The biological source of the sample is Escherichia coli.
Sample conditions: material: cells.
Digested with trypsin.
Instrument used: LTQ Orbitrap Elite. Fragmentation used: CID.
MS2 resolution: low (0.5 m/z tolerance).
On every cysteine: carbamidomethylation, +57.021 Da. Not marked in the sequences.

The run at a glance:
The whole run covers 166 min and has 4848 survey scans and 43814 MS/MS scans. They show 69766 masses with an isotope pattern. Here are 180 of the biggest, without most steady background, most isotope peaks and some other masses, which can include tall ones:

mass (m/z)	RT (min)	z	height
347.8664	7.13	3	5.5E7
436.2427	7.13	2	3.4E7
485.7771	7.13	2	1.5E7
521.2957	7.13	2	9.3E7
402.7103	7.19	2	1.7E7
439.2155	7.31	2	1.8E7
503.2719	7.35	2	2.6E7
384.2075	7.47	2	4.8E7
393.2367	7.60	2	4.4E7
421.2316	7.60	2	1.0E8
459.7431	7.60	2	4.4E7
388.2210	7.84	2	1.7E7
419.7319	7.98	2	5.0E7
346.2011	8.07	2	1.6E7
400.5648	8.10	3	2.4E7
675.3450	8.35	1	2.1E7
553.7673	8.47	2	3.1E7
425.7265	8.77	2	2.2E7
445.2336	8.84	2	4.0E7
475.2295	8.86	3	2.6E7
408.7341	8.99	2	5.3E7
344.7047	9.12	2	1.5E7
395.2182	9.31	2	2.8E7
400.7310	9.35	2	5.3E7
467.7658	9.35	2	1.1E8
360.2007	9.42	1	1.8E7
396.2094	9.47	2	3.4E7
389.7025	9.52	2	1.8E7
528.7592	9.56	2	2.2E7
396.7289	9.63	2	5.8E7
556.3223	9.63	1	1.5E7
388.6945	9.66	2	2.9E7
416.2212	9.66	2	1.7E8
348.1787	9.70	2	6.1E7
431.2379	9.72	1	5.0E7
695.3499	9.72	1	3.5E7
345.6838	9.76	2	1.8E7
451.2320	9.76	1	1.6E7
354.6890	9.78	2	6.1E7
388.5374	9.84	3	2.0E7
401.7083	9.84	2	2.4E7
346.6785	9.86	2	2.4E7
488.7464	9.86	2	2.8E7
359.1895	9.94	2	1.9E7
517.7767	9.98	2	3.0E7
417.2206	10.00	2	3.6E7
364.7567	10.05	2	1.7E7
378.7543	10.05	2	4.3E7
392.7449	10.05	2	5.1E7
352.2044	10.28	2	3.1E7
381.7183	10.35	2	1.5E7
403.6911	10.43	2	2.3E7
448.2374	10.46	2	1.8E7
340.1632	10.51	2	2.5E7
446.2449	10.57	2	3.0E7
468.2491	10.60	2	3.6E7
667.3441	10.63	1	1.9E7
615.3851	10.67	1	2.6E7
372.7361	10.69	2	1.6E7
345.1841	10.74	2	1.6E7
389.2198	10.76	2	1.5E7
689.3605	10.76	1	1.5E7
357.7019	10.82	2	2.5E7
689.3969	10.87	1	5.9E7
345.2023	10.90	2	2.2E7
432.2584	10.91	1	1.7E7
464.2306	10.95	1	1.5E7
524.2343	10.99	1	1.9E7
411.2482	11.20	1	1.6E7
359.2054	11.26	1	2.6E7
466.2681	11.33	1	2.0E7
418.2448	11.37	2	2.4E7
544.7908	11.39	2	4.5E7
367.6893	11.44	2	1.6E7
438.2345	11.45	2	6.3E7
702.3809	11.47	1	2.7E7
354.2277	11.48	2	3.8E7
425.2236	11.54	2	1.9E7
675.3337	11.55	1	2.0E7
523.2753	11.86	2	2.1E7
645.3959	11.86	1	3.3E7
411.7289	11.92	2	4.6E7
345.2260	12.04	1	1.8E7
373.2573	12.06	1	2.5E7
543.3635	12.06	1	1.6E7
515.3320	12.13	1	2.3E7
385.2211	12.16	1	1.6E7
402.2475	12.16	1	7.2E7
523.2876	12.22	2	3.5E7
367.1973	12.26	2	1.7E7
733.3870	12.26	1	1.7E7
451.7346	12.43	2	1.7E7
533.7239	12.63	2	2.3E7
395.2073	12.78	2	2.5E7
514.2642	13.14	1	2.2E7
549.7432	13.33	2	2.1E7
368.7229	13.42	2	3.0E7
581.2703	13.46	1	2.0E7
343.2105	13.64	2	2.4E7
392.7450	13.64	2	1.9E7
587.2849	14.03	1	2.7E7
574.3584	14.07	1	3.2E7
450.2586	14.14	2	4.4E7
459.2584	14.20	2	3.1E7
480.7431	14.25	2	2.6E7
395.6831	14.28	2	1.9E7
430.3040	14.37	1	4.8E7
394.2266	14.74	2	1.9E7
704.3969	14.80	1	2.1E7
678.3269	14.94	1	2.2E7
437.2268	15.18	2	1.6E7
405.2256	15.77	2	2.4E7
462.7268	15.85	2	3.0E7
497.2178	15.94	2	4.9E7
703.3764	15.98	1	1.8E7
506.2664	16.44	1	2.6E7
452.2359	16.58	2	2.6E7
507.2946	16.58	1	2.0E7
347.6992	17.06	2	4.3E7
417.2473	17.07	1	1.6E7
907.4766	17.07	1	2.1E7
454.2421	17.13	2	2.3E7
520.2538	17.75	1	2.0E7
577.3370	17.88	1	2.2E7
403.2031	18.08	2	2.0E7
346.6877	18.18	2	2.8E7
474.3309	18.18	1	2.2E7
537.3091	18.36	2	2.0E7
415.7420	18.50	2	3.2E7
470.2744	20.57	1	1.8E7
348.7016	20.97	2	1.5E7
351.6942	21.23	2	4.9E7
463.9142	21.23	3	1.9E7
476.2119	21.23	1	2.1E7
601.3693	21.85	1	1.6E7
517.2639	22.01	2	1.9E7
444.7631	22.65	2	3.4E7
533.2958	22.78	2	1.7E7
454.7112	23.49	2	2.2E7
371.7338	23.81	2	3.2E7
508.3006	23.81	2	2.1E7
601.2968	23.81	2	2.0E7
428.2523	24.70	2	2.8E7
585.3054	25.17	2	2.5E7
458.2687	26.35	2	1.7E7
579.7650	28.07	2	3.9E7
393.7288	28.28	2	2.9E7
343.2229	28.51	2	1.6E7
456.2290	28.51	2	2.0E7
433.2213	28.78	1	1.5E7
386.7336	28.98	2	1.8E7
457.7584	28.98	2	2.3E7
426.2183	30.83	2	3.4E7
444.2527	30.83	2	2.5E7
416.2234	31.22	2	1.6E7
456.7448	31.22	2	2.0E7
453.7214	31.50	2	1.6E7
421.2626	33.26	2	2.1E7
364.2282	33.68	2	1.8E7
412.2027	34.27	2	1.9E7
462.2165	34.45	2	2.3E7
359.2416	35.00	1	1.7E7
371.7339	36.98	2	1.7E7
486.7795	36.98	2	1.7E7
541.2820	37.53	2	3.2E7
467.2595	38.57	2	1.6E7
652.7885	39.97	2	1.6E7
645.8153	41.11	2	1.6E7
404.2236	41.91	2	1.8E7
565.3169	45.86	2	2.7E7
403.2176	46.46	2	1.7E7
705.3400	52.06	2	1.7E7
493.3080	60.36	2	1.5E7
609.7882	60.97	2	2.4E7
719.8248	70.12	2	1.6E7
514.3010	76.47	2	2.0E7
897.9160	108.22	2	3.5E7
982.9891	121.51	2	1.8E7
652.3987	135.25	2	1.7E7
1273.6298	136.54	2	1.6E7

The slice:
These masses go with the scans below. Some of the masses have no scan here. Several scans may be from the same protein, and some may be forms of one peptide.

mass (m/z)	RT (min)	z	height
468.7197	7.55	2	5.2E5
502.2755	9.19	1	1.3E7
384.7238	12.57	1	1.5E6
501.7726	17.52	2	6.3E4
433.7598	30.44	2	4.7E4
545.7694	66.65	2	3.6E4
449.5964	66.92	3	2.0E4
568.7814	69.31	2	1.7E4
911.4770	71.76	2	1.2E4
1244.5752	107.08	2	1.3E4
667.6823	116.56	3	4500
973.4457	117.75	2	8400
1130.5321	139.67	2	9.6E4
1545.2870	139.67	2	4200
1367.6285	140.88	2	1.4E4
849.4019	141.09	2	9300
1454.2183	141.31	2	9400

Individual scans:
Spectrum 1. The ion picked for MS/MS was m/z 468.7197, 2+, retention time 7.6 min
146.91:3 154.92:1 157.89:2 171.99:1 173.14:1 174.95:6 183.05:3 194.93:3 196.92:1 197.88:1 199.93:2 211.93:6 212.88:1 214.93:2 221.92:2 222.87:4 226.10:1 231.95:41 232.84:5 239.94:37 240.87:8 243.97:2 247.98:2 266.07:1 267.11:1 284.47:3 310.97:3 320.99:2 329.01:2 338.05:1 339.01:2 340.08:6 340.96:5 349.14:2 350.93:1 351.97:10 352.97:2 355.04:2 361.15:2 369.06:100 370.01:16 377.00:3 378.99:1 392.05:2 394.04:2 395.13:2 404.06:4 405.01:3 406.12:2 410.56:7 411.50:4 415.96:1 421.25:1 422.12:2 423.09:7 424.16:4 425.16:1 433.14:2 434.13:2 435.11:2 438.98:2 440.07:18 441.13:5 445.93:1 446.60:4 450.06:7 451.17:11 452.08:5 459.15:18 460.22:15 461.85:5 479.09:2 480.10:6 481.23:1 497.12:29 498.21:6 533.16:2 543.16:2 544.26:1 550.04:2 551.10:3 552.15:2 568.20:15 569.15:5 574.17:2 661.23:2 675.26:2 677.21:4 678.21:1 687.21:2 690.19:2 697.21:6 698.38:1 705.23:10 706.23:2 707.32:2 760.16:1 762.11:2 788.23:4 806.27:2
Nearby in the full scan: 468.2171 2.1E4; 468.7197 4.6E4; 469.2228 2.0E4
Interpretation: [-17.0265]-QQEAQHGR (99%)
Protein: DNA-cytosine methyltransferase (dcm, P0AEE0)
What each peak is: 369.06: y_3 or b_3, 231.95: y_2, 239.94: b_2, 497.12: y_4, 440.07: b_4, 568.20: y_5, 705.23: b_6, 351.97: b_3-NH3, 423.09: b_4-NH3, 174.95: y_1, 211.93: a_2, 498.21: y_4 13C, 480.10: y_4-NH3, 697.21: y_6, 569.15: y_5 13C, 441.13: b_4 13C, 222.87: b_2-NH3, 677.21: a_6, 762.11: b_7, 706.23: b_6 13C, 479.09: y_4-H2O, 422.12: b_4-H2O, 221.92: b_2-H2O, 352.97: b_3-NH3 13C, 698.38: y_6 13C, 481.23: y_4-NH3 13C

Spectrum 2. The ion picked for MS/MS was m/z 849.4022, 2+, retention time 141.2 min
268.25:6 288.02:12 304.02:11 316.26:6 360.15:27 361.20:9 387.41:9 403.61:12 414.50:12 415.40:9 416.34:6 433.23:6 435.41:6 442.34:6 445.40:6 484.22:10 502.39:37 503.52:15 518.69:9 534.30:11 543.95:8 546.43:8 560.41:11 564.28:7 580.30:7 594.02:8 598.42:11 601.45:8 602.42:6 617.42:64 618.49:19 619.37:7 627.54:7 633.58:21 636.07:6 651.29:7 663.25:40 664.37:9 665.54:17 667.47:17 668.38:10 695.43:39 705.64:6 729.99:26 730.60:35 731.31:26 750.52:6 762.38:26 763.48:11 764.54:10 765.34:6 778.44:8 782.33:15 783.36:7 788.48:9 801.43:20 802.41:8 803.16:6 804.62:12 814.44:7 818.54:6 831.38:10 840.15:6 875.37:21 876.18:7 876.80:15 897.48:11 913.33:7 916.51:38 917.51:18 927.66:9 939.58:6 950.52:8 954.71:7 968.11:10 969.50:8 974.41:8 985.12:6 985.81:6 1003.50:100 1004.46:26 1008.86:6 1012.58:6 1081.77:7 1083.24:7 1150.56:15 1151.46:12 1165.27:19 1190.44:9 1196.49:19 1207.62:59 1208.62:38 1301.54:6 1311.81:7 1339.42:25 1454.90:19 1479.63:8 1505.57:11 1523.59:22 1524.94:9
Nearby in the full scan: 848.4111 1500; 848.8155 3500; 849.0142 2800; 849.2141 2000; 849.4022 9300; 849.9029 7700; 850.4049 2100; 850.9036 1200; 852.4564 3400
Interpretation: MLDMGFSDAIDDVIR (99%)
Protein: ATP-dependent RNA helicase DbpA (dbpA, P21693)
What each peak is: 1003.50: y_9, 617.42: y_5, 1207.62: y_11, 695.43: b_6, 1208.62: y_11 13C, 916.51: y_8, 502.39: y_4, 730.60: y_6, 360.15: b_3, 1004.46: y_9 13C, 1523.59: b_14, 801.43: y_7, 618.49: y_5 13C, 1196.49: b_11, 917.51: y_8 13C, 1150.56: y_10, 503.52: y_4 13C, 782.33: b_7, 288.02: y_2, 1151.46: y_10 13C, 897.48: b_8, 1505.57: b_14-H2O, 484.22: y_4-H2O, 361.20: b_3 13C, 387.41: y_3, 950.52: b_9-H2O, 802.41: y_7 13C

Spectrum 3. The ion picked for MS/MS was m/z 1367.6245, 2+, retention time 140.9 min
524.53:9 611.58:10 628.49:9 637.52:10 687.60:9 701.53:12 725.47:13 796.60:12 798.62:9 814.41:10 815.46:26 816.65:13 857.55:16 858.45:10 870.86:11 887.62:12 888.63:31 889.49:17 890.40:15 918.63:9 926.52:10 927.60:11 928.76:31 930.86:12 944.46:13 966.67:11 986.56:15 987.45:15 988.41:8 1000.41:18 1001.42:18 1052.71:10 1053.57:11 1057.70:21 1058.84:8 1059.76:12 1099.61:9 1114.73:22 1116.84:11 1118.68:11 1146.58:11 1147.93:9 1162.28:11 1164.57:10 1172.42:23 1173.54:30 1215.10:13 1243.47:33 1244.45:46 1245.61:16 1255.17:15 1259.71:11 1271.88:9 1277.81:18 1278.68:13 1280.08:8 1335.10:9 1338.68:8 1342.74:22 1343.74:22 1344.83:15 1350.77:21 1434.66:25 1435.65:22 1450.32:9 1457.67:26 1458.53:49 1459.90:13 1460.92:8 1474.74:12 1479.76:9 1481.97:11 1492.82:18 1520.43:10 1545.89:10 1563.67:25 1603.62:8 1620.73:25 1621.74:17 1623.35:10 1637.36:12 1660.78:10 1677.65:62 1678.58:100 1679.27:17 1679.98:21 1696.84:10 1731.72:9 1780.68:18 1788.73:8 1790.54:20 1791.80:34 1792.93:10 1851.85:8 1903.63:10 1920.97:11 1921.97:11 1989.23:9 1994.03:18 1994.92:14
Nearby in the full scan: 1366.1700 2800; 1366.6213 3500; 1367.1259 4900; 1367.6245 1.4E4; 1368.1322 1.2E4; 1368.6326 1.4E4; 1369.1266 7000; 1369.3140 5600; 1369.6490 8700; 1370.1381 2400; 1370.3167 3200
Interpretation: IIMQTLDELGYDVADAEDNGPDDPK (99%)
Protein: DNA-cytosine methyltransferase (dcm, P0AEE0)
What each peak is: 1677.65: y_16, 1243.47: y_12, 1457.67: y_14, 815.46: b_7, 1620.73: y_15, 1172.42: y_11, 1342.74: y_13, 1343.74: y_13 13C, 1114.73: b_10, 1057.70: b_9 or y_10, 1277.81: b_11, 1621.74: y_15 13C, 857.55: y_8, 986.56: y_9, 944.46: b_8, 816.65: b_7 13C, 1278.68: b_11 13C, 1474.74: b_13-NH3, 1259.71: b_11-H2O, 927.60: b_8-NH3, 1545.89: b_14-NH3, 1660.78: b_15-NH3 or y_16-NH3, 926.52: b_8-H2O, 858.45: y_8 13C, 628.49: y_6, 798.62: b_7-NH3

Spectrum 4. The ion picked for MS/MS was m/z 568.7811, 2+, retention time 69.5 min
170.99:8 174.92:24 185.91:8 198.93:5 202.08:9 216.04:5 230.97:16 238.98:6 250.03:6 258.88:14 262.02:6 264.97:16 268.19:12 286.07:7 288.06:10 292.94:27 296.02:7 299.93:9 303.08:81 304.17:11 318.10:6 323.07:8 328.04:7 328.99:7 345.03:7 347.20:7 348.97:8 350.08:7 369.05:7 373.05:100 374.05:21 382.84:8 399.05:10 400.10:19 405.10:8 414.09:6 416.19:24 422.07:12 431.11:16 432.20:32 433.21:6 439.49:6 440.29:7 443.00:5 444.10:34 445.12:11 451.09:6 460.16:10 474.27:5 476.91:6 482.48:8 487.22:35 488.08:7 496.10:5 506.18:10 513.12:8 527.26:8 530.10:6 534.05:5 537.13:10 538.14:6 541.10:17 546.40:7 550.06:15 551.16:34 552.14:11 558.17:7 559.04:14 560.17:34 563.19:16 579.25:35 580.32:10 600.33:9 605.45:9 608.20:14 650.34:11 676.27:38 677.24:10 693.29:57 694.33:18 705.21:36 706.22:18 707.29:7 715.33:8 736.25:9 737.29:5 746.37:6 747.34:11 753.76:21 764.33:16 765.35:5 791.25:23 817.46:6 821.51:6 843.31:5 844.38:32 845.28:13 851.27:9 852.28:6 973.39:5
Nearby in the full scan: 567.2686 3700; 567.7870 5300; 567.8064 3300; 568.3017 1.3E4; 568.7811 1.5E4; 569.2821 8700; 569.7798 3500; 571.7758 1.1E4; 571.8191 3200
Interpretation: QFN[-17.0265]ANFEKR (70%)
Protein: Periplasmic chaperone Spy (spy, Q8XDZ4), if the peptide is right
What each peak is: 373.05: b_3, 303.08: y_2, 693.29: y_5, 676.27: y_5-NH3, 705.21: b_6, 579.25: y_4, 560.17: p-H2O 2+, 444.10: b_4, 432.20: y_3, 174.92: y_1, 374.05: b_3 13C, 706.22: b_6 13C, 694.33: y_5 13C, 541.10: b_5-NH3, 764.33: y_6, 431.11: y_7 2+, 445.12: b_4 13C, 747.34: y_6-NH3, 580.32: y_4 13C, 677.24: y_5-NH3 13C, 558.17: b_5, 345.03: a_3, 347.20: y_5 2+, 286.07: y_2-NH3, 414.09: y_3-H2O, 433.21: y_3 13C, 746.37: y_6-H2O, 843.31: y_7-H2O, 765.35: y_6 13C

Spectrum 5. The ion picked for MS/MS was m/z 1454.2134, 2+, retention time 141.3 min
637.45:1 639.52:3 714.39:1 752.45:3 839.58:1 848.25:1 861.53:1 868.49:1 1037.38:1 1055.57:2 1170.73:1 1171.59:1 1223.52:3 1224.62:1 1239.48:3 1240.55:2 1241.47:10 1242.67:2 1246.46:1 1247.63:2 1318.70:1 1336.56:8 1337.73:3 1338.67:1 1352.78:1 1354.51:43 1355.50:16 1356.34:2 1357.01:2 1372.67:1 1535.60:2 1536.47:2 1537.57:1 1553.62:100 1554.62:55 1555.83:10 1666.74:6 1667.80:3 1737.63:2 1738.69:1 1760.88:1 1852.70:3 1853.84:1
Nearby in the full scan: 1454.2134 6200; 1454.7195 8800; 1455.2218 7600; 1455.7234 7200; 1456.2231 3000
Interpretation: DPLAIEIDSTDALPPIEQQFYETSSK (90%)
Protein: ATP-dependent RNA helicase DbpA (dbpA, P21693)
What each peak is: 1553.62: y_13, 1554.62: y_13 13C, 1354.51: b_13, 1355.50: b_13 13C, 1241.47: b_12, 1336.56: b_13-H2O, 1666.74: y_14, 752.45: b_7, 1667.80: y_14 13C, 639.52: b_6, 1337.73: b_13-H2O 13C, 1223.52: b_12-H2O, 1852.70: y_16, 1737.63: y_15, 1853.84: y_16 13C, 1246.46: y_10, 1224.62: b_12-H2O 13C, 1738.69: y_15 13C

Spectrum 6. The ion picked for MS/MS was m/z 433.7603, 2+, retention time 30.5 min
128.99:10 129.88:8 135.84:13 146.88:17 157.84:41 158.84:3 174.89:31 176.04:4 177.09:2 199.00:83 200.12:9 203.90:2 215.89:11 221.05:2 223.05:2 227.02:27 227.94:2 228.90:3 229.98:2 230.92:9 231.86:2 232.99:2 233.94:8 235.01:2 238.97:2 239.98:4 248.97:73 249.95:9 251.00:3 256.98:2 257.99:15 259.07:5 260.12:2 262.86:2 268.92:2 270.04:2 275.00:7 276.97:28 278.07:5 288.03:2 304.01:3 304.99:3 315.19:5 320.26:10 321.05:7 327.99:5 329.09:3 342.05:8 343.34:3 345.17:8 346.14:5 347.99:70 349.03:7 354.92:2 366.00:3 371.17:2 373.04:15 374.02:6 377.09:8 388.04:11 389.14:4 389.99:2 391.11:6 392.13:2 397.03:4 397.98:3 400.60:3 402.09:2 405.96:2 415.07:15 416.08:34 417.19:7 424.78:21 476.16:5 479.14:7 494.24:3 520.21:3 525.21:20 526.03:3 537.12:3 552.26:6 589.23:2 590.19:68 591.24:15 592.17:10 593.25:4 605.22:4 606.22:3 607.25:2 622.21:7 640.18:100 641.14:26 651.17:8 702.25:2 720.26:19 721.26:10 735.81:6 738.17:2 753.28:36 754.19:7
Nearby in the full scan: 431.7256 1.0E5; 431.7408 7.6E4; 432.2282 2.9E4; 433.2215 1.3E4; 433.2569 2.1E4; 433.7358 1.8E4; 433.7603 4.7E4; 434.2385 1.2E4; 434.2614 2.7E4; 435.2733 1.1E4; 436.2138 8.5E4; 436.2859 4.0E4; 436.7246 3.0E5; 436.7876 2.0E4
Interpretation: LLDHLQK (99%)
Protein: ATP-dependent RNA helicase DbpA (dbpA, P21693)
What each peak is: 640.18: y_5, 199.00: a_2, 753.28: y_6, 227.02: b_2, 641.14: y_5 13C, 424.78: p-H2O 2+, 525.21: y_4, 720.26: b_6, 146.88: y_1, 257.99: y_2-NH3, 388.04: y_3, 721.26: b_6 13C, 128.99: y_1-H2O, 377.09: y_6 2+, 342.05: b_3, 479.14: b_4, 275.00: y_2, 622.21: y_5-H2O, 754.19: y_6 13C, 389.14: y_3 13C, 526.03: y_4 13C, 256.98: y_2-H2O, 702.25: b_6-H2O

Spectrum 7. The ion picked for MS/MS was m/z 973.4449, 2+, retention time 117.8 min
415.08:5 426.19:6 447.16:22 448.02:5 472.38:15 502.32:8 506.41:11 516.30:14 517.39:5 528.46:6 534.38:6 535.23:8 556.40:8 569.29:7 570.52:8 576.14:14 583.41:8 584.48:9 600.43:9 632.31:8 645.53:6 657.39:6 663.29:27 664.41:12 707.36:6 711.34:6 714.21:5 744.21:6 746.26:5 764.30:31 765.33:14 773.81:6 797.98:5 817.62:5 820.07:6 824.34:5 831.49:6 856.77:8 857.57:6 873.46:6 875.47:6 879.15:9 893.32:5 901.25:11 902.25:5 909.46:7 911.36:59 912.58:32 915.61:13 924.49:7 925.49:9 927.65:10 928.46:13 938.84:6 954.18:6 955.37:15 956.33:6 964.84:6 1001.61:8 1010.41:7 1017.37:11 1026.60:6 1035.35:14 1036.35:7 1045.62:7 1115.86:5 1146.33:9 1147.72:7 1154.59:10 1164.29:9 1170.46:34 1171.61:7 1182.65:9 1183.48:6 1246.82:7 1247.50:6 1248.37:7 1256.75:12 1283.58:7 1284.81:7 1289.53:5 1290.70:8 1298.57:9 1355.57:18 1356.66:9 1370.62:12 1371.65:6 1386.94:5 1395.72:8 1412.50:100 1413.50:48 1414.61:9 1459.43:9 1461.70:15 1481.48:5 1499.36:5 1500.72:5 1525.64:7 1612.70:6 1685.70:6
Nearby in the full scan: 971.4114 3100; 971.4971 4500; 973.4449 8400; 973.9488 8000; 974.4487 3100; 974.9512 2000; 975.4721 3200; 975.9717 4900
Interpretation: GFESIGGQCVFTSEWNK (99%)
Protein: DNA-cytosine methyltransferase (dcm, P0AEE0)
What each peak is: 1412.50: y_12, 911.36: y_7, 1413.50: y_12 13C, 1170.46: y_9, 764.30: y_6, 663.29: y_5, 447.16: y_3, 1355.57: y_11, 1035.35: b_10, 516.30: b_5-H2O, 765.33: y_6 13C, 576.14: y_4, 664.41: y_5 13C, 1370.62: b_13, 1017.37: b_10-H2O, 1298.57: y_10, 1356.66: y_11 13C, 1283.58: b_12, 1010.41: y_8, 1171.61: y_9 13C, 1525.64: y_13, 1036.35: b_10 13C, 1371.65: b_13 13C, 1612.70: y_14, 1685.70: b_15, 448.02: y_3 13C, 893.32: y_7-H2O, 517.39: b_5-H2O 13C, 746.26: y_6-H2O, 1481.48: b_14-H2O

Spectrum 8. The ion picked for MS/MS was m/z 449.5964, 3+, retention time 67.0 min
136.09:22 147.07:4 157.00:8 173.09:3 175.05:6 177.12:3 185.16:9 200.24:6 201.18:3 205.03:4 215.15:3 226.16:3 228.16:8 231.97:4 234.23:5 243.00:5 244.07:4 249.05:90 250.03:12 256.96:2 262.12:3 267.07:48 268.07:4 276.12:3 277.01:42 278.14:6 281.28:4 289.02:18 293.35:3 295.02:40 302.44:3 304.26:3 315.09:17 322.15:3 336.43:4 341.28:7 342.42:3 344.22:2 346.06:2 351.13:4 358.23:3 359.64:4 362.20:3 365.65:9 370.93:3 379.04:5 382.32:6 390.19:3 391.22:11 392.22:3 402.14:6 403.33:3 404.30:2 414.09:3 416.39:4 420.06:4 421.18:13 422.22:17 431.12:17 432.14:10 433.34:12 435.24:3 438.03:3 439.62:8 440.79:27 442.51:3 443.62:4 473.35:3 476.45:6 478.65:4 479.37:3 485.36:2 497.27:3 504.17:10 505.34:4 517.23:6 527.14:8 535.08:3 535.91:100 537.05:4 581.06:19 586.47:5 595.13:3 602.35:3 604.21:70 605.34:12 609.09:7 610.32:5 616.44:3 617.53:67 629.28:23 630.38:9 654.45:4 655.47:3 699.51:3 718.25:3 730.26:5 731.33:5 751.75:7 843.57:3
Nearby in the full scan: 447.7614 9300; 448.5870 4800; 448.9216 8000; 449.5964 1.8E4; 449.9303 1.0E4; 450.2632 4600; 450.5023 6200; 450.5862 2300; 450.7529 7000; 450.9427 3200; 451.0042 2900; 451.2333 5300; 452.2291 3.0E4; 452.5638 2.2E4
Interpretation: IYNILTPEQKK (99%)
Protein: Periplasmic chaperone Spy (spy, Q8XDZ4)
What each peak is: 535.91: y_9 2+, 249.05: a_2, 617.53: y_10 2+, 267.07: y_4 2+, 277.01: b_2, 629.28: y_5, 136.09: imm Y, 315.09: y_5 2+, 422.22: y_7 2+, 391.22: b_3, 504.17: b_4, 365.65: y_6 2+, 630.38: y_5 13C, 730.26: y_6, 147.07: y_1, 505.34: b_4 13C, 718.25: b_6, 392.22: b_3 13C

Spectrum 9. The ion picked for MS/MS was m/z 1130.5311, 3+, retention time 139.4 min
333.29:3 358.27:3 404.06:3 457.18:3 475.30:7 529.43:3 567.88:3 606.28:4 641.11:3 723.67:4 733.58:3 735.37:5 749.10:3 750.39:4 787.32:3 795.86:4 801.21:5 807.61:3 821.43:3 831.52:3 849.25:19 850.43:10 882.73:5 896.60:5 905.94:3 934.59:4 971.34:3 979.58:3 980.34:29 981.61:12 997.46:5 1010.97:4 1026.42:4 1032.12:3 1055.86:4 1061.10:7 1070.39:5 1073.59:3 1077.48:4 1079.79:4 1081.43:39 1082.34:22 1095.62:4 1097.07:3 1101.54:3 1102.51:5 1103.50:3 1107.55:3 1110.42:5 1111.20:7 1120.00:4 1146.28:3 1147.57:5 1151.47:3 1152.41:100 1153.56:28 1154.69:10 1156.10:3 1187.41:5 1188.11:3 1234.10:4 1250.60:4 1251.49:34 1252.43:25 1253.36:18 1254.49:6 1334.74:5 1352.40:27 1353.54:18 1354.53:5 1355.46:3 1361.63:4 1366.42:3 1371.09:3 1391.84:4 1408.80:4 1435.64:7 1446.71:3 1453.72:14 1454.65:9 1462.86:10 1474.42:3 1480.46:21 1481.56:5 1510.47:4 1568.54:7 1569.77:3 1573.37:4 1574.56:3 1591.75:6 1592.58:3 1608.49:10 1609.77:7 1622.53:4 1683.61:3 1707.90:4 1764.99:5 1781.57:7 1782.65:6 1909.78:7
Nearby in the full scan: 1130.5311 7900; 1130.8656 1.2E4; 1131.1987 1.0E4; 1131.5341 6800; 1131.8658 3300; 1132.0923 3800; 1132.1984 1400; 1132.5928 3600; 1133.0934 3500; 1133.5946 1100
Interpretation: GTDELNEHTQQTVDNVQQTVATMNQ[+0.9840]MAASVK (75%); or GTDELNEHTQQTVDNVQQTVATMN[+0.9840]QMAASVK (20%)
Too few site-determining ions to place the modification firmly.
Protein: Aerotaxis receptor (aer, P50466)
What each peak is for the first candidate: 1152.41: y_11, 1081.43: y_10, 1251.49: y_12, 980.34: y_9, 1153.56: y_11 13C, 1352.40: y_13, 1252.43: y_12 13C, 1082.34: y_10 13C, 1480.46: y_14, 849.25: y_8, 1353.54: y_13 13C, 1453.72: b_13, 850.43: y_8 13C, 1608.49: y_15, 1454.65: b_13 13C, 475.30: y_5, 1781.57: b_16, 1909.78: b_17, 1568.54: b_14, 1782.65: b_16 13C, 735.37: y_7, 1481.56: y_14 13C, 997.46: b_9, 1707.90: y_16, 606.28: y_6, 404.06: y_4, 457.18: y_5-H2O, 333.29: y_3

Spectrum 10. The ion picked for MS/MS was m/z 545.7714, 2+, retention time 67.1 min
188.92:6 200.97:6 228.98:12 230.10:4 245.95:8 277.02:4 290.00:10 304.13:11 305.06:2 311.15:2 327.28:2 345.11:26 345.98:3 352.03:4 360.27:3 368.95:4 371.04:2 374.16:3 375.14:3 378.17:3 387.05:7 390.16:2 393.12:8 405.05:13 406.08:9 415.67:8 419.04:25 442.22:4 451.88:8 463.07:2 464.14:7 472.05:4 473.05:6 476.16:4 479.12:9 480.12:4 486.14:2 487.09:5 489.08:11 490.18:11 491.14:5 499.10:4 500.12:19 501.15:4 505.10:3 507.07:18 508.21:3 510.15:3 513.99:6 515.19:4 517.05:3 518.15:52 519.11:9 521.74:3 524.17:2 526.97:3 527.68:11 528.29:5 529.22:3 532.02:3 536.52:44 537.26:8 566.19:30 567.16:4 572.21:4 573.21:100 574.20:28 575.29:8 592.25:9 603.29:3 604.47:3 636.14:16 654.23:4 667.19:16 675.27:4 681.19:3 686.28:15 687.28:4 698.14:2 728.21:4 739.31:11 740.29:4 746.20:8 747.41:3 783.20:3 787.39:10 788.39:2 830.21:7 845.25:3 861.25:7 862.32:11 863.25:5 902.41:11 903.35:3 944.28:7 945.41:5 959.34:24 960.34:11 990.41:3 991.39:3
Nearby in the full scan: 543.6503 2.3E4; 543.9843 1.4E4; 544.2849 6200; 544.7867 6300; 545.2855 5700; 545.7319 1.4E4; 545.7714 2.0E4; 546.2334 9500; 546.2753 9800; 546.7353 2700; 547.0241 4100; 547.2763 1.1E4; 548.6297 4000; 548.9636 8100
Interpretation: MGDTLPMPTK (99%)
Protein: Dipeptide and tripeptide permease A (dtpA, Q8X651)
What each peak is: 573.21: y_5, 518.15: b_5, 536.52: p-H2O 2+, 574.20: y_5 13C, 345.11: y_3, 959.34: y_9, 500.12: b_5-H2O, 686.28: y_6, 405.05: b_4, 960.34: y_9 13C, 304.13: b_3, 902.41: y_8, 787.39: y_7, 519.11: b_5 13C, 746.20: b_7, 944.28: b_9, 387.05: b_4-H2O, 188.92: b_2, 945.41: b_9 13C, 728.21: b_7-H2O, 501.15: b_5-H2O 13C, 687.28: y_6 13C, 476.16: y_4, 903.35: y_8 13C, 788.39: y_7 13C

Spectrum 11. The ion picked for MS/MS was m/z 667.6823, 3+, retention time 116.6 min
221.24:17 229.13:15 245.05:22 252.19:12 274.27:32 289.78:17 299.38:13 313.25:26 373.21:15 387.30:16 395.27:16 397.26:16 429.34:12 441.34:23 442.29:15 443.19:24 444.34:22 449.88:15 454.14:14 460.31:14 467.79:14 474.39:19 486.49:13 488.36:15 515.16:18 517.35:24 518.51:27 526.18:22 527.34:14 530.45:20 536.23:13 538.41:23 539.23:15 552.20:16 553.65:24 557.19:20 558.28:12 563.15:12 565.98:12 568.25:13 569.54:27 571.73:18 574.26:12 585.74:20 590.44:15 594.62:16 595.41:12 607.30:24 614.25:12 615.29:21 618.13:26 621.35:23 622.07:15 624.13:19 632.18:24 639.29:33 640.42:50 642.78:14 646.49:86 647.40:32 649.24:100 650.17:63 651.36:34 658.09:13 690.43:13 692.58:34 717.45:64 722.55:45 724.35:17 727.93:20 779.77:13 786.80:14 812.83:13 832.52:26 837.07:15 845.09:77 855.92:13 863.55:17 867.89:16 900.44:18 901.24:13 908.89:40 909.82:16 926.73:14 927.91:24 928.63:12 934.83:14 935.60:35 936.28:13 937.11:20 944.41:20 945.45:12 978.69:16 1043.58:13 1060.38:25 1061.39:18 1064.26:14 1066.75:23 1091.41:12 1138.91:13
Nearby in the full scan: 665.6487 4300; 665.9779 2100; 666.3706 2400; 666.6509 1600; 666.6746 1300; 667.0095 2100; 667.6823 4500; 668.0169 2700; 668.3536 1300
Interpretation: LAQMLMHTPFNAEGIVTK (99%)
Protein: Putative membrane protein IgaA homolog (yrfF, P45800)
What each peak is: 646.49: y_6, 845.09: y_15 2+, 717.45: y_7, 908.89: y_16 2+, 647.40: y_6 13C, 313.25: b_3, 927.91: b_17 2+, 517.35: y_5, 538.41: y_10 2+, 978.69: y_9, 642.78: b_11 2+, 460.31: y_4, 779.77: y_14 2+

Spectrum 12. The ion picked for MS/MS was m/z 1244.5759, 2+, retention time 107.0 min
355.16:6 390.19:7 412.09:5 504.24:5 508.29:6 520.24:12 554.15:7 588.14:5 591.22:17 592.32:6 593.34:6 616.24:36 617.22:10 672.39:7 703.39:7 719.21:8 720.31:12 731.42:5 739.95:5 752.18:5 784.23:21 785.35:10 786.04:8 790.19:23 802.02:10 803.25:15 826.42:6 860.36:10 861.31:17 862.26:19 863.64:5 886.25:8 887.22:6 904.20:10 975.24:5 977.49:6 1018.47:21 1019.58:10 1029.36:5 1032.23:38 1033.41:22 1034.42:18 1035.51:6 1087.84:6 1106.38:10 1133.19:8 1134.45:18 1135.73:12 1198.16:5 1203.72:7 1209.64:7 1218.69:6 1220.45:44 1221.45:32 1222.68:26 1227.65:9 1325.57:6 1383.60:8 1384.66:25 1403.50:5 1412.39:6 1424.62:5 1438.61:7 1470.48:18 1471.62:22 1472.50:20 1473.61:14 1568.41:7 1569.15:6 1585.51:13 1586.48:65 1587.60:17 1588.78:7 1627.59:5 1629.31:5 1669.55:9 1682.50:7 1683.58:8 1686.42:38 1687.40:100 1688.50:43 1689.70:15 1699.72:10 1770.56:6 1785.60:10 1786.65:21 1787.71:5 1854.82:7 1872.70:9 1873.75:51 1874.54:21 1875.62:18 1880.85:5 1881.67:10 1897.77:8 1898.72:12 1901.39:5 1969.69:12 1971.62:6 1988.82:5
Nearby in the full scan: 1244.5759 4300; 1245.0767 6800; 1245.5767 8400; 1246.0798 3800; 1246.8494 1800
Interpretation: MQENISVTDSYSTGNAAQAMLEK (99%)
Protein: DNA-cytosine methyltransferase (dcm, P0AEE0)
What each peak is: 1220.45: y_12, 1686.42: y_16, 1032.23: y_10, 616.24: b_5, 1221.45: y_12 13C, 790.19: y_7, 1033.41: y_10 13C, 1018.47: b_9, 784.23: b_7-H2O, 1470.48: y_14, 861.31: y_8, 591.22: y_5, 1585.51: y_15, 520.24: y_4, 785.35: b_7-H2O 13C, 802.02: b_7, 1019.58: b_9 13C, 1785.60: y_17, 617.22: b_5 13C, 1872.70: y_18, 1669.55: y_16-NH3, 1897.77: b_18, 1383.60: y_13, 886.25: b_8-NH3, 719.21: y_6, 703.39: b_6, 1568.41: y_15-NH3, 1438.61: b_13-H2O, 1854.82: y_18-H2O, 592.32: y_5 13C, 887.22: b_8-NH3 13C, 1627.59: b_15, 588.14: a_5, 975.24: y_9

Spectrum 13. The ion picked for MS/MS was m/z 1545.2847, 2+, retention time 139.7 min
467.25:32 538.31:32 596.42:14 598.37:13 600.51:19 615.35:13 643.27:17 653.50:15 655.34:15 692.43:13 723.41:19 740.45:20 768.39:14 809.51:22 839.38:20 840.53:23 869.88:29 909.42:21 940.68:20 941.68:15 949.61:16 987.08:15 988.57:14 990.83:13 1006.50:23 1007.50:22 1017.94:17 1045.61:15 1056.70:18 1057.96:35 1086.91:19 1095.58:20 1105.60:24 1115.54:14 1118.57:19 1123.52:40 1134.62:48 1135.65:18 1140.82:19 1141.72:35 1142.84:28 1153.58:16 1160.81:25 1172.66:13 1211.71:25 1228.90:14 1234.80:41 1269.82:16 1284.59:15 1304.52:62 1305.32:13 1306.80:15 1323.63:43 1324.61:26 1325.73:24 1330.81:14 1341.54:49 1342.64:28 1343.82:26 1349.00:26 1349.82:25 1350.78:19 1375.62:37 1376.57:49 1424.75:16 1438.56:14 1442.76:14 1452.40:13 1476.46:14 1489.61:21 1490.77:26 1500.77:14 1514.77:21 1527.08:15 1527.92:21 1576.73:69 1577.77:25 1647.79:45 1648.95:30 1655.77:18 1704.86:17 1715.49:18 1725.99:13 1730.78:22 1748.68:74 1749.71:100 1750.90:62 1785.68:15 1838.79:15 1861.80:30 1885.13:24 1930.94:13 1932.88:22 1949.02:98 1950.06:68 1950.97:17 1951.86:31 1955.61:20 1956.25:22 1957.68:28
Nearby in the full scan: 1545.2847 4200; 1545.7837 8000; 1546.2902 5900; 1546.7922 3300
Interpretation: [-17.0265]-QNSATASAADKLSITASNAAVQGGEAMTTVIK (90%)
Protein: Aerotaxis receptor (aer, P50466)
What each peak is: 1749.71: y_18 13C, 1949.02: y_20, 1748.68: y_18, 1576.73: y_16, 1950.06: y_20 13C, 1304.52: y_13, 1341.54: b_14, 1134.62: y_11, 1647.79: y_17, 1323.63: b_14-H2O, 1123.52: b_12-H2O, 1375.62: y_14, 1141.72: b_12, 467.25: b_5-H2O, 1648.95: y_17 13C, 1861.80: y_19, 1142.84: b_12 13C, 1342.64: b_14 13C, 1577.77: y_16 13C, 1006.50: y_10, 1730.78: y_18-H2O, 1489.61: y_15, 1095.58: y_22 2+, 1135.65: y_11 13C, 643.27: b_7, 949.61: y_9, 1424.75: b_15-H2O, 1838.79: b_20-H2O, 1785.68: b_19, 1442.76: b_15, 768.39: b_9-NH3, 692.43: y_6, 1930.94: y_20-H2O

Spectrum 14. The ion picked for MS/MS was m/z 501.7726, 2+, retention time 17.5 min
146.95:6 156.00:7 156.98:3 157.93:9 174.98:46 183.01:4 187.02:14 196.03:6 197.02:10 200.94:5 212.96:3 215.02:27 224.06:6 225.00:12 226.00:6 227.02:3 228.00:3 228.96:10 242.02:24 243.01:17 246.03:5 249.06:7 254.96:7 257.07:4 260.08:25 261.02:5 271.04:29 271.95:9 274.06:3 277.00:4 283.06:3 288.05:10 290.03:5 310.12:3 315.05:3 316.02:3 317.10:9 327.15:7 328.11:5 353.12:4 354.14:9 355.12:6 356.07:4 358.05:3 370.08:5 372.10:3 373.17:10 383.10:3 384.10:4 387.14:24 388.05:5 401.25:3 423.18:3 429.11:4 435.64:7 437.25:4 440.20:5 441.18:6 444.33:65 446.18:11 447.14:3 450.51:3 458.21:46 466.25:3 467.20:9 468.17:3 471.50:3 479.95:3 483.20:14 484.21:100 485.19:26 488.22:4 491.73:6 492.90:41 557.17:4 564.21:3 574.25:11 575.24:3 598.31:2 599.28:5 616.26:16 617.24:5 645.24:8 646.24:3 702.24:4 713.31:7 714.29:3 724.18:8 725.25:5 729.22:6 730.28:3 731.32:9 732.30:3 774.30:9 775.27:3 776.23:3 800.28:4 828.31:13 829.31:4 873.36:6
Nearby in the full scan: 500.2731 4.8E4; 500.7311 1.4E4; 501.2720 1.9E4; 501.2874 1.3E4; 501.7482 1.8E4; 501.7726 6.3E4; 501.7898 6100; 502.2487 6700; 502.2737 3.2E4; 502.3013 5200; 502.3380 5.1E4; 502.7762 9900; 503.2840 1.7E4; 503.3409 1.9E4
Interpretation: DRDQTLVR (99%)
Protein: ATP-dependent RNA helicase DbpA (dbpA, P21693)
What each peak is: 444.33: y_7 2+, 174.98: y_1, 492.90: p-H2O 2+, 387.14: y_3 or b_3, 616.26: y_5, 828.31: b_7, 731.32: y_6, 157.93: y_1-NH3, 254.96: b_2-NH3, 713.31: y_6-H2O, 729.22: b_6, 617.24: y_5 13C, 829.31: b_7 13C, 257.07: y_2-NH3, 488.22: y_4, 274.06: y_2, 732.30: y_6 13C, 730.28: b_6 13C

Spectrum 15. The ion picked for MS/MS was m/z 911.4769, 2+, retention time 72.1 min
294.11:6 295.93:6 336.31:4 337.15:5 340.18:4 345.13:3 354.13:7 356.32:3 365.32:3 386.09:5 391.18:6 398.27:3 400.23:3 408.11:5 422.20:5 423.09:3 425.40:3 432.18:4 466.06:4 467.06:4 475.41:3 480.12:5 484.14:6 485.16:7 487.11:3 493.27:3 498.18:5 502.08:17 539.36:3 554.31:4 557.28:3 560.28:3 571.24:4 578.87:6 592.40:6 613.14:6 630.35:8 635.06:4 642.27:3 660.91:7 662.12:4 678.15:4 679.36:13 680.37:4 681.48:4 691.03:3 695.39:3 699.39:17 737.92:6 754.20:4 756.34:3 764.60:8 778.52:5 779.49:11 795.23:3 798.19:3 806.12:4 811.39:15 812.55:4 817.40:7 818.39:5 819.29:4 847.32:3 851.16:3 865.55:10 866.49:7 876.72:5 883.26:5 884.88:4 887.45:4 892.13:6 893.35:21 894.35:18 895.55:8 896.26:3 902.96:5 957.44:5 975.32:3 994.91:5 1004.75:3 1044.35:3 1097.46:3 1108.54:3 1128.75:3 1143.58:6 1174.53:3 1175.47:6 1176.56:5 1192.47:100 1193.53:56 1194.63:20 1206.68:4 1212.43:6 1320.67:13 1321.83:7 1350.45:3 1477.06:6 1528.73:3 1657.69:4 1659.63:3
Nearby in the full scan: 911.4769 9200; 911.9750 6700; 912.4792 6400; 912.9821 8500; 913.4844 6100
Interpretation: STANQKPTESVSLNAFK (99%)
Protein: Dipeptide and tripeptide permease A (dtpA, Q8X651)
What each peak is: 1192.47: y_11, 1193.53: y_11 13C, 699.39: a_7, 502.08: b_5, 811.39: b_8-NH3, 1320.67: y_12, 679.36: y_6, 865.55: y_8, 630.35: b_6, 866.49: y_8 13C, 1321.83: y_12 13C, 485.16: b_5-NH3, 1143.58: b_11, 484.14: b_5-H2O, 294.11: y_2, 592.40: y_5, 957.44: b_9, 778.52: y_7, 812.55: b_8-NH3 13C, 680.37: y_6 13C, 1174.53: y_11-H2O, 365.32: y_3, 1528.73: b_15

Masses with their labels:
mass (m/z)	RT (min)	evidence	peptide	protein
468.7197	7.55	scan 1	[-17.0265]-QQEAQHGR	dcm
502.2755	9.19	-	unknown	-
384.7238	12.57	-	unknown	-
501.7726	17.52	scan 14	DRDQTLVR	dbpA
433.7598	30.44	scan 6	LLDHLQK	dbpA
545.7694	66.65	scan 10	MGDTLPMPTK	dtpA
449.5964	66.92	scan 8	IYNILTPEQKK	spy
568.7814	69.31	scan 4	QFN[-17.0265]ANFEKR (uncertain)	spy, if the peptide is right
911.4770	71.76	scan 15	STANQKPTESVSLNAFK	dtpA
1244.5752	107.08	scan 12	MQENISVTDSYSTGNAAQAMLEK	dcm
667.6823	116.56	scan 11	LAQMLMHTPFNAEGIVTK	yrfF
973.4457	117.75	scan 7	GFESIGGQCVFTSEWNK	dcm
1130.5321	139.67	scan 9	GTDELNEHTQQTVDNVQQTVATMNQ[+0.9840]MAASVK (site uncertain)	aer
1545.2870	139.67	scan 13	[-17.0265]-QNSATASAADKLSITASNAAVQGGEAMTTVIK	aer
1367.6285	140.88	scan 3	IIMQTLDELGYDVADAEDNGPDDPK	dcm
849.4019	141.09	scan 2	MLDMGFSDAIDDVIR	dbpA
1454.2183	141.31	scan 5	DPLAIEIDSTDALPPIEQQFYETSSK	dbpA

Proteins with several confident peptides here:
- Scans 1, 3, 7 and 12: 4 peptides of DNA-cytosine methyltransferase (dcm, P0AEE0). These scans cover residues 1-23, 102-118, 240-264 and 462-469 of its 472 residues.
- Scans 2, 5, 6 and 14: 4 peptides of ATP-dependent RNA helicase DbpA (dbpA, P21693). These scans cover residues 133-139, 158-172, 201-226 and 279-286 of its 457 residues.
- Scans 9 and 13: 2 peptides of Aerotaxis receptor (aer, P50466). These scans cover residues 277-339 of its 506 residues.
- Scans 10 and 15: 2 peptides of Dipeptide and tripeptide permease A (dtpA, Q8X651). These scans cover residues 2-18 and 343-352 of its 500 residues.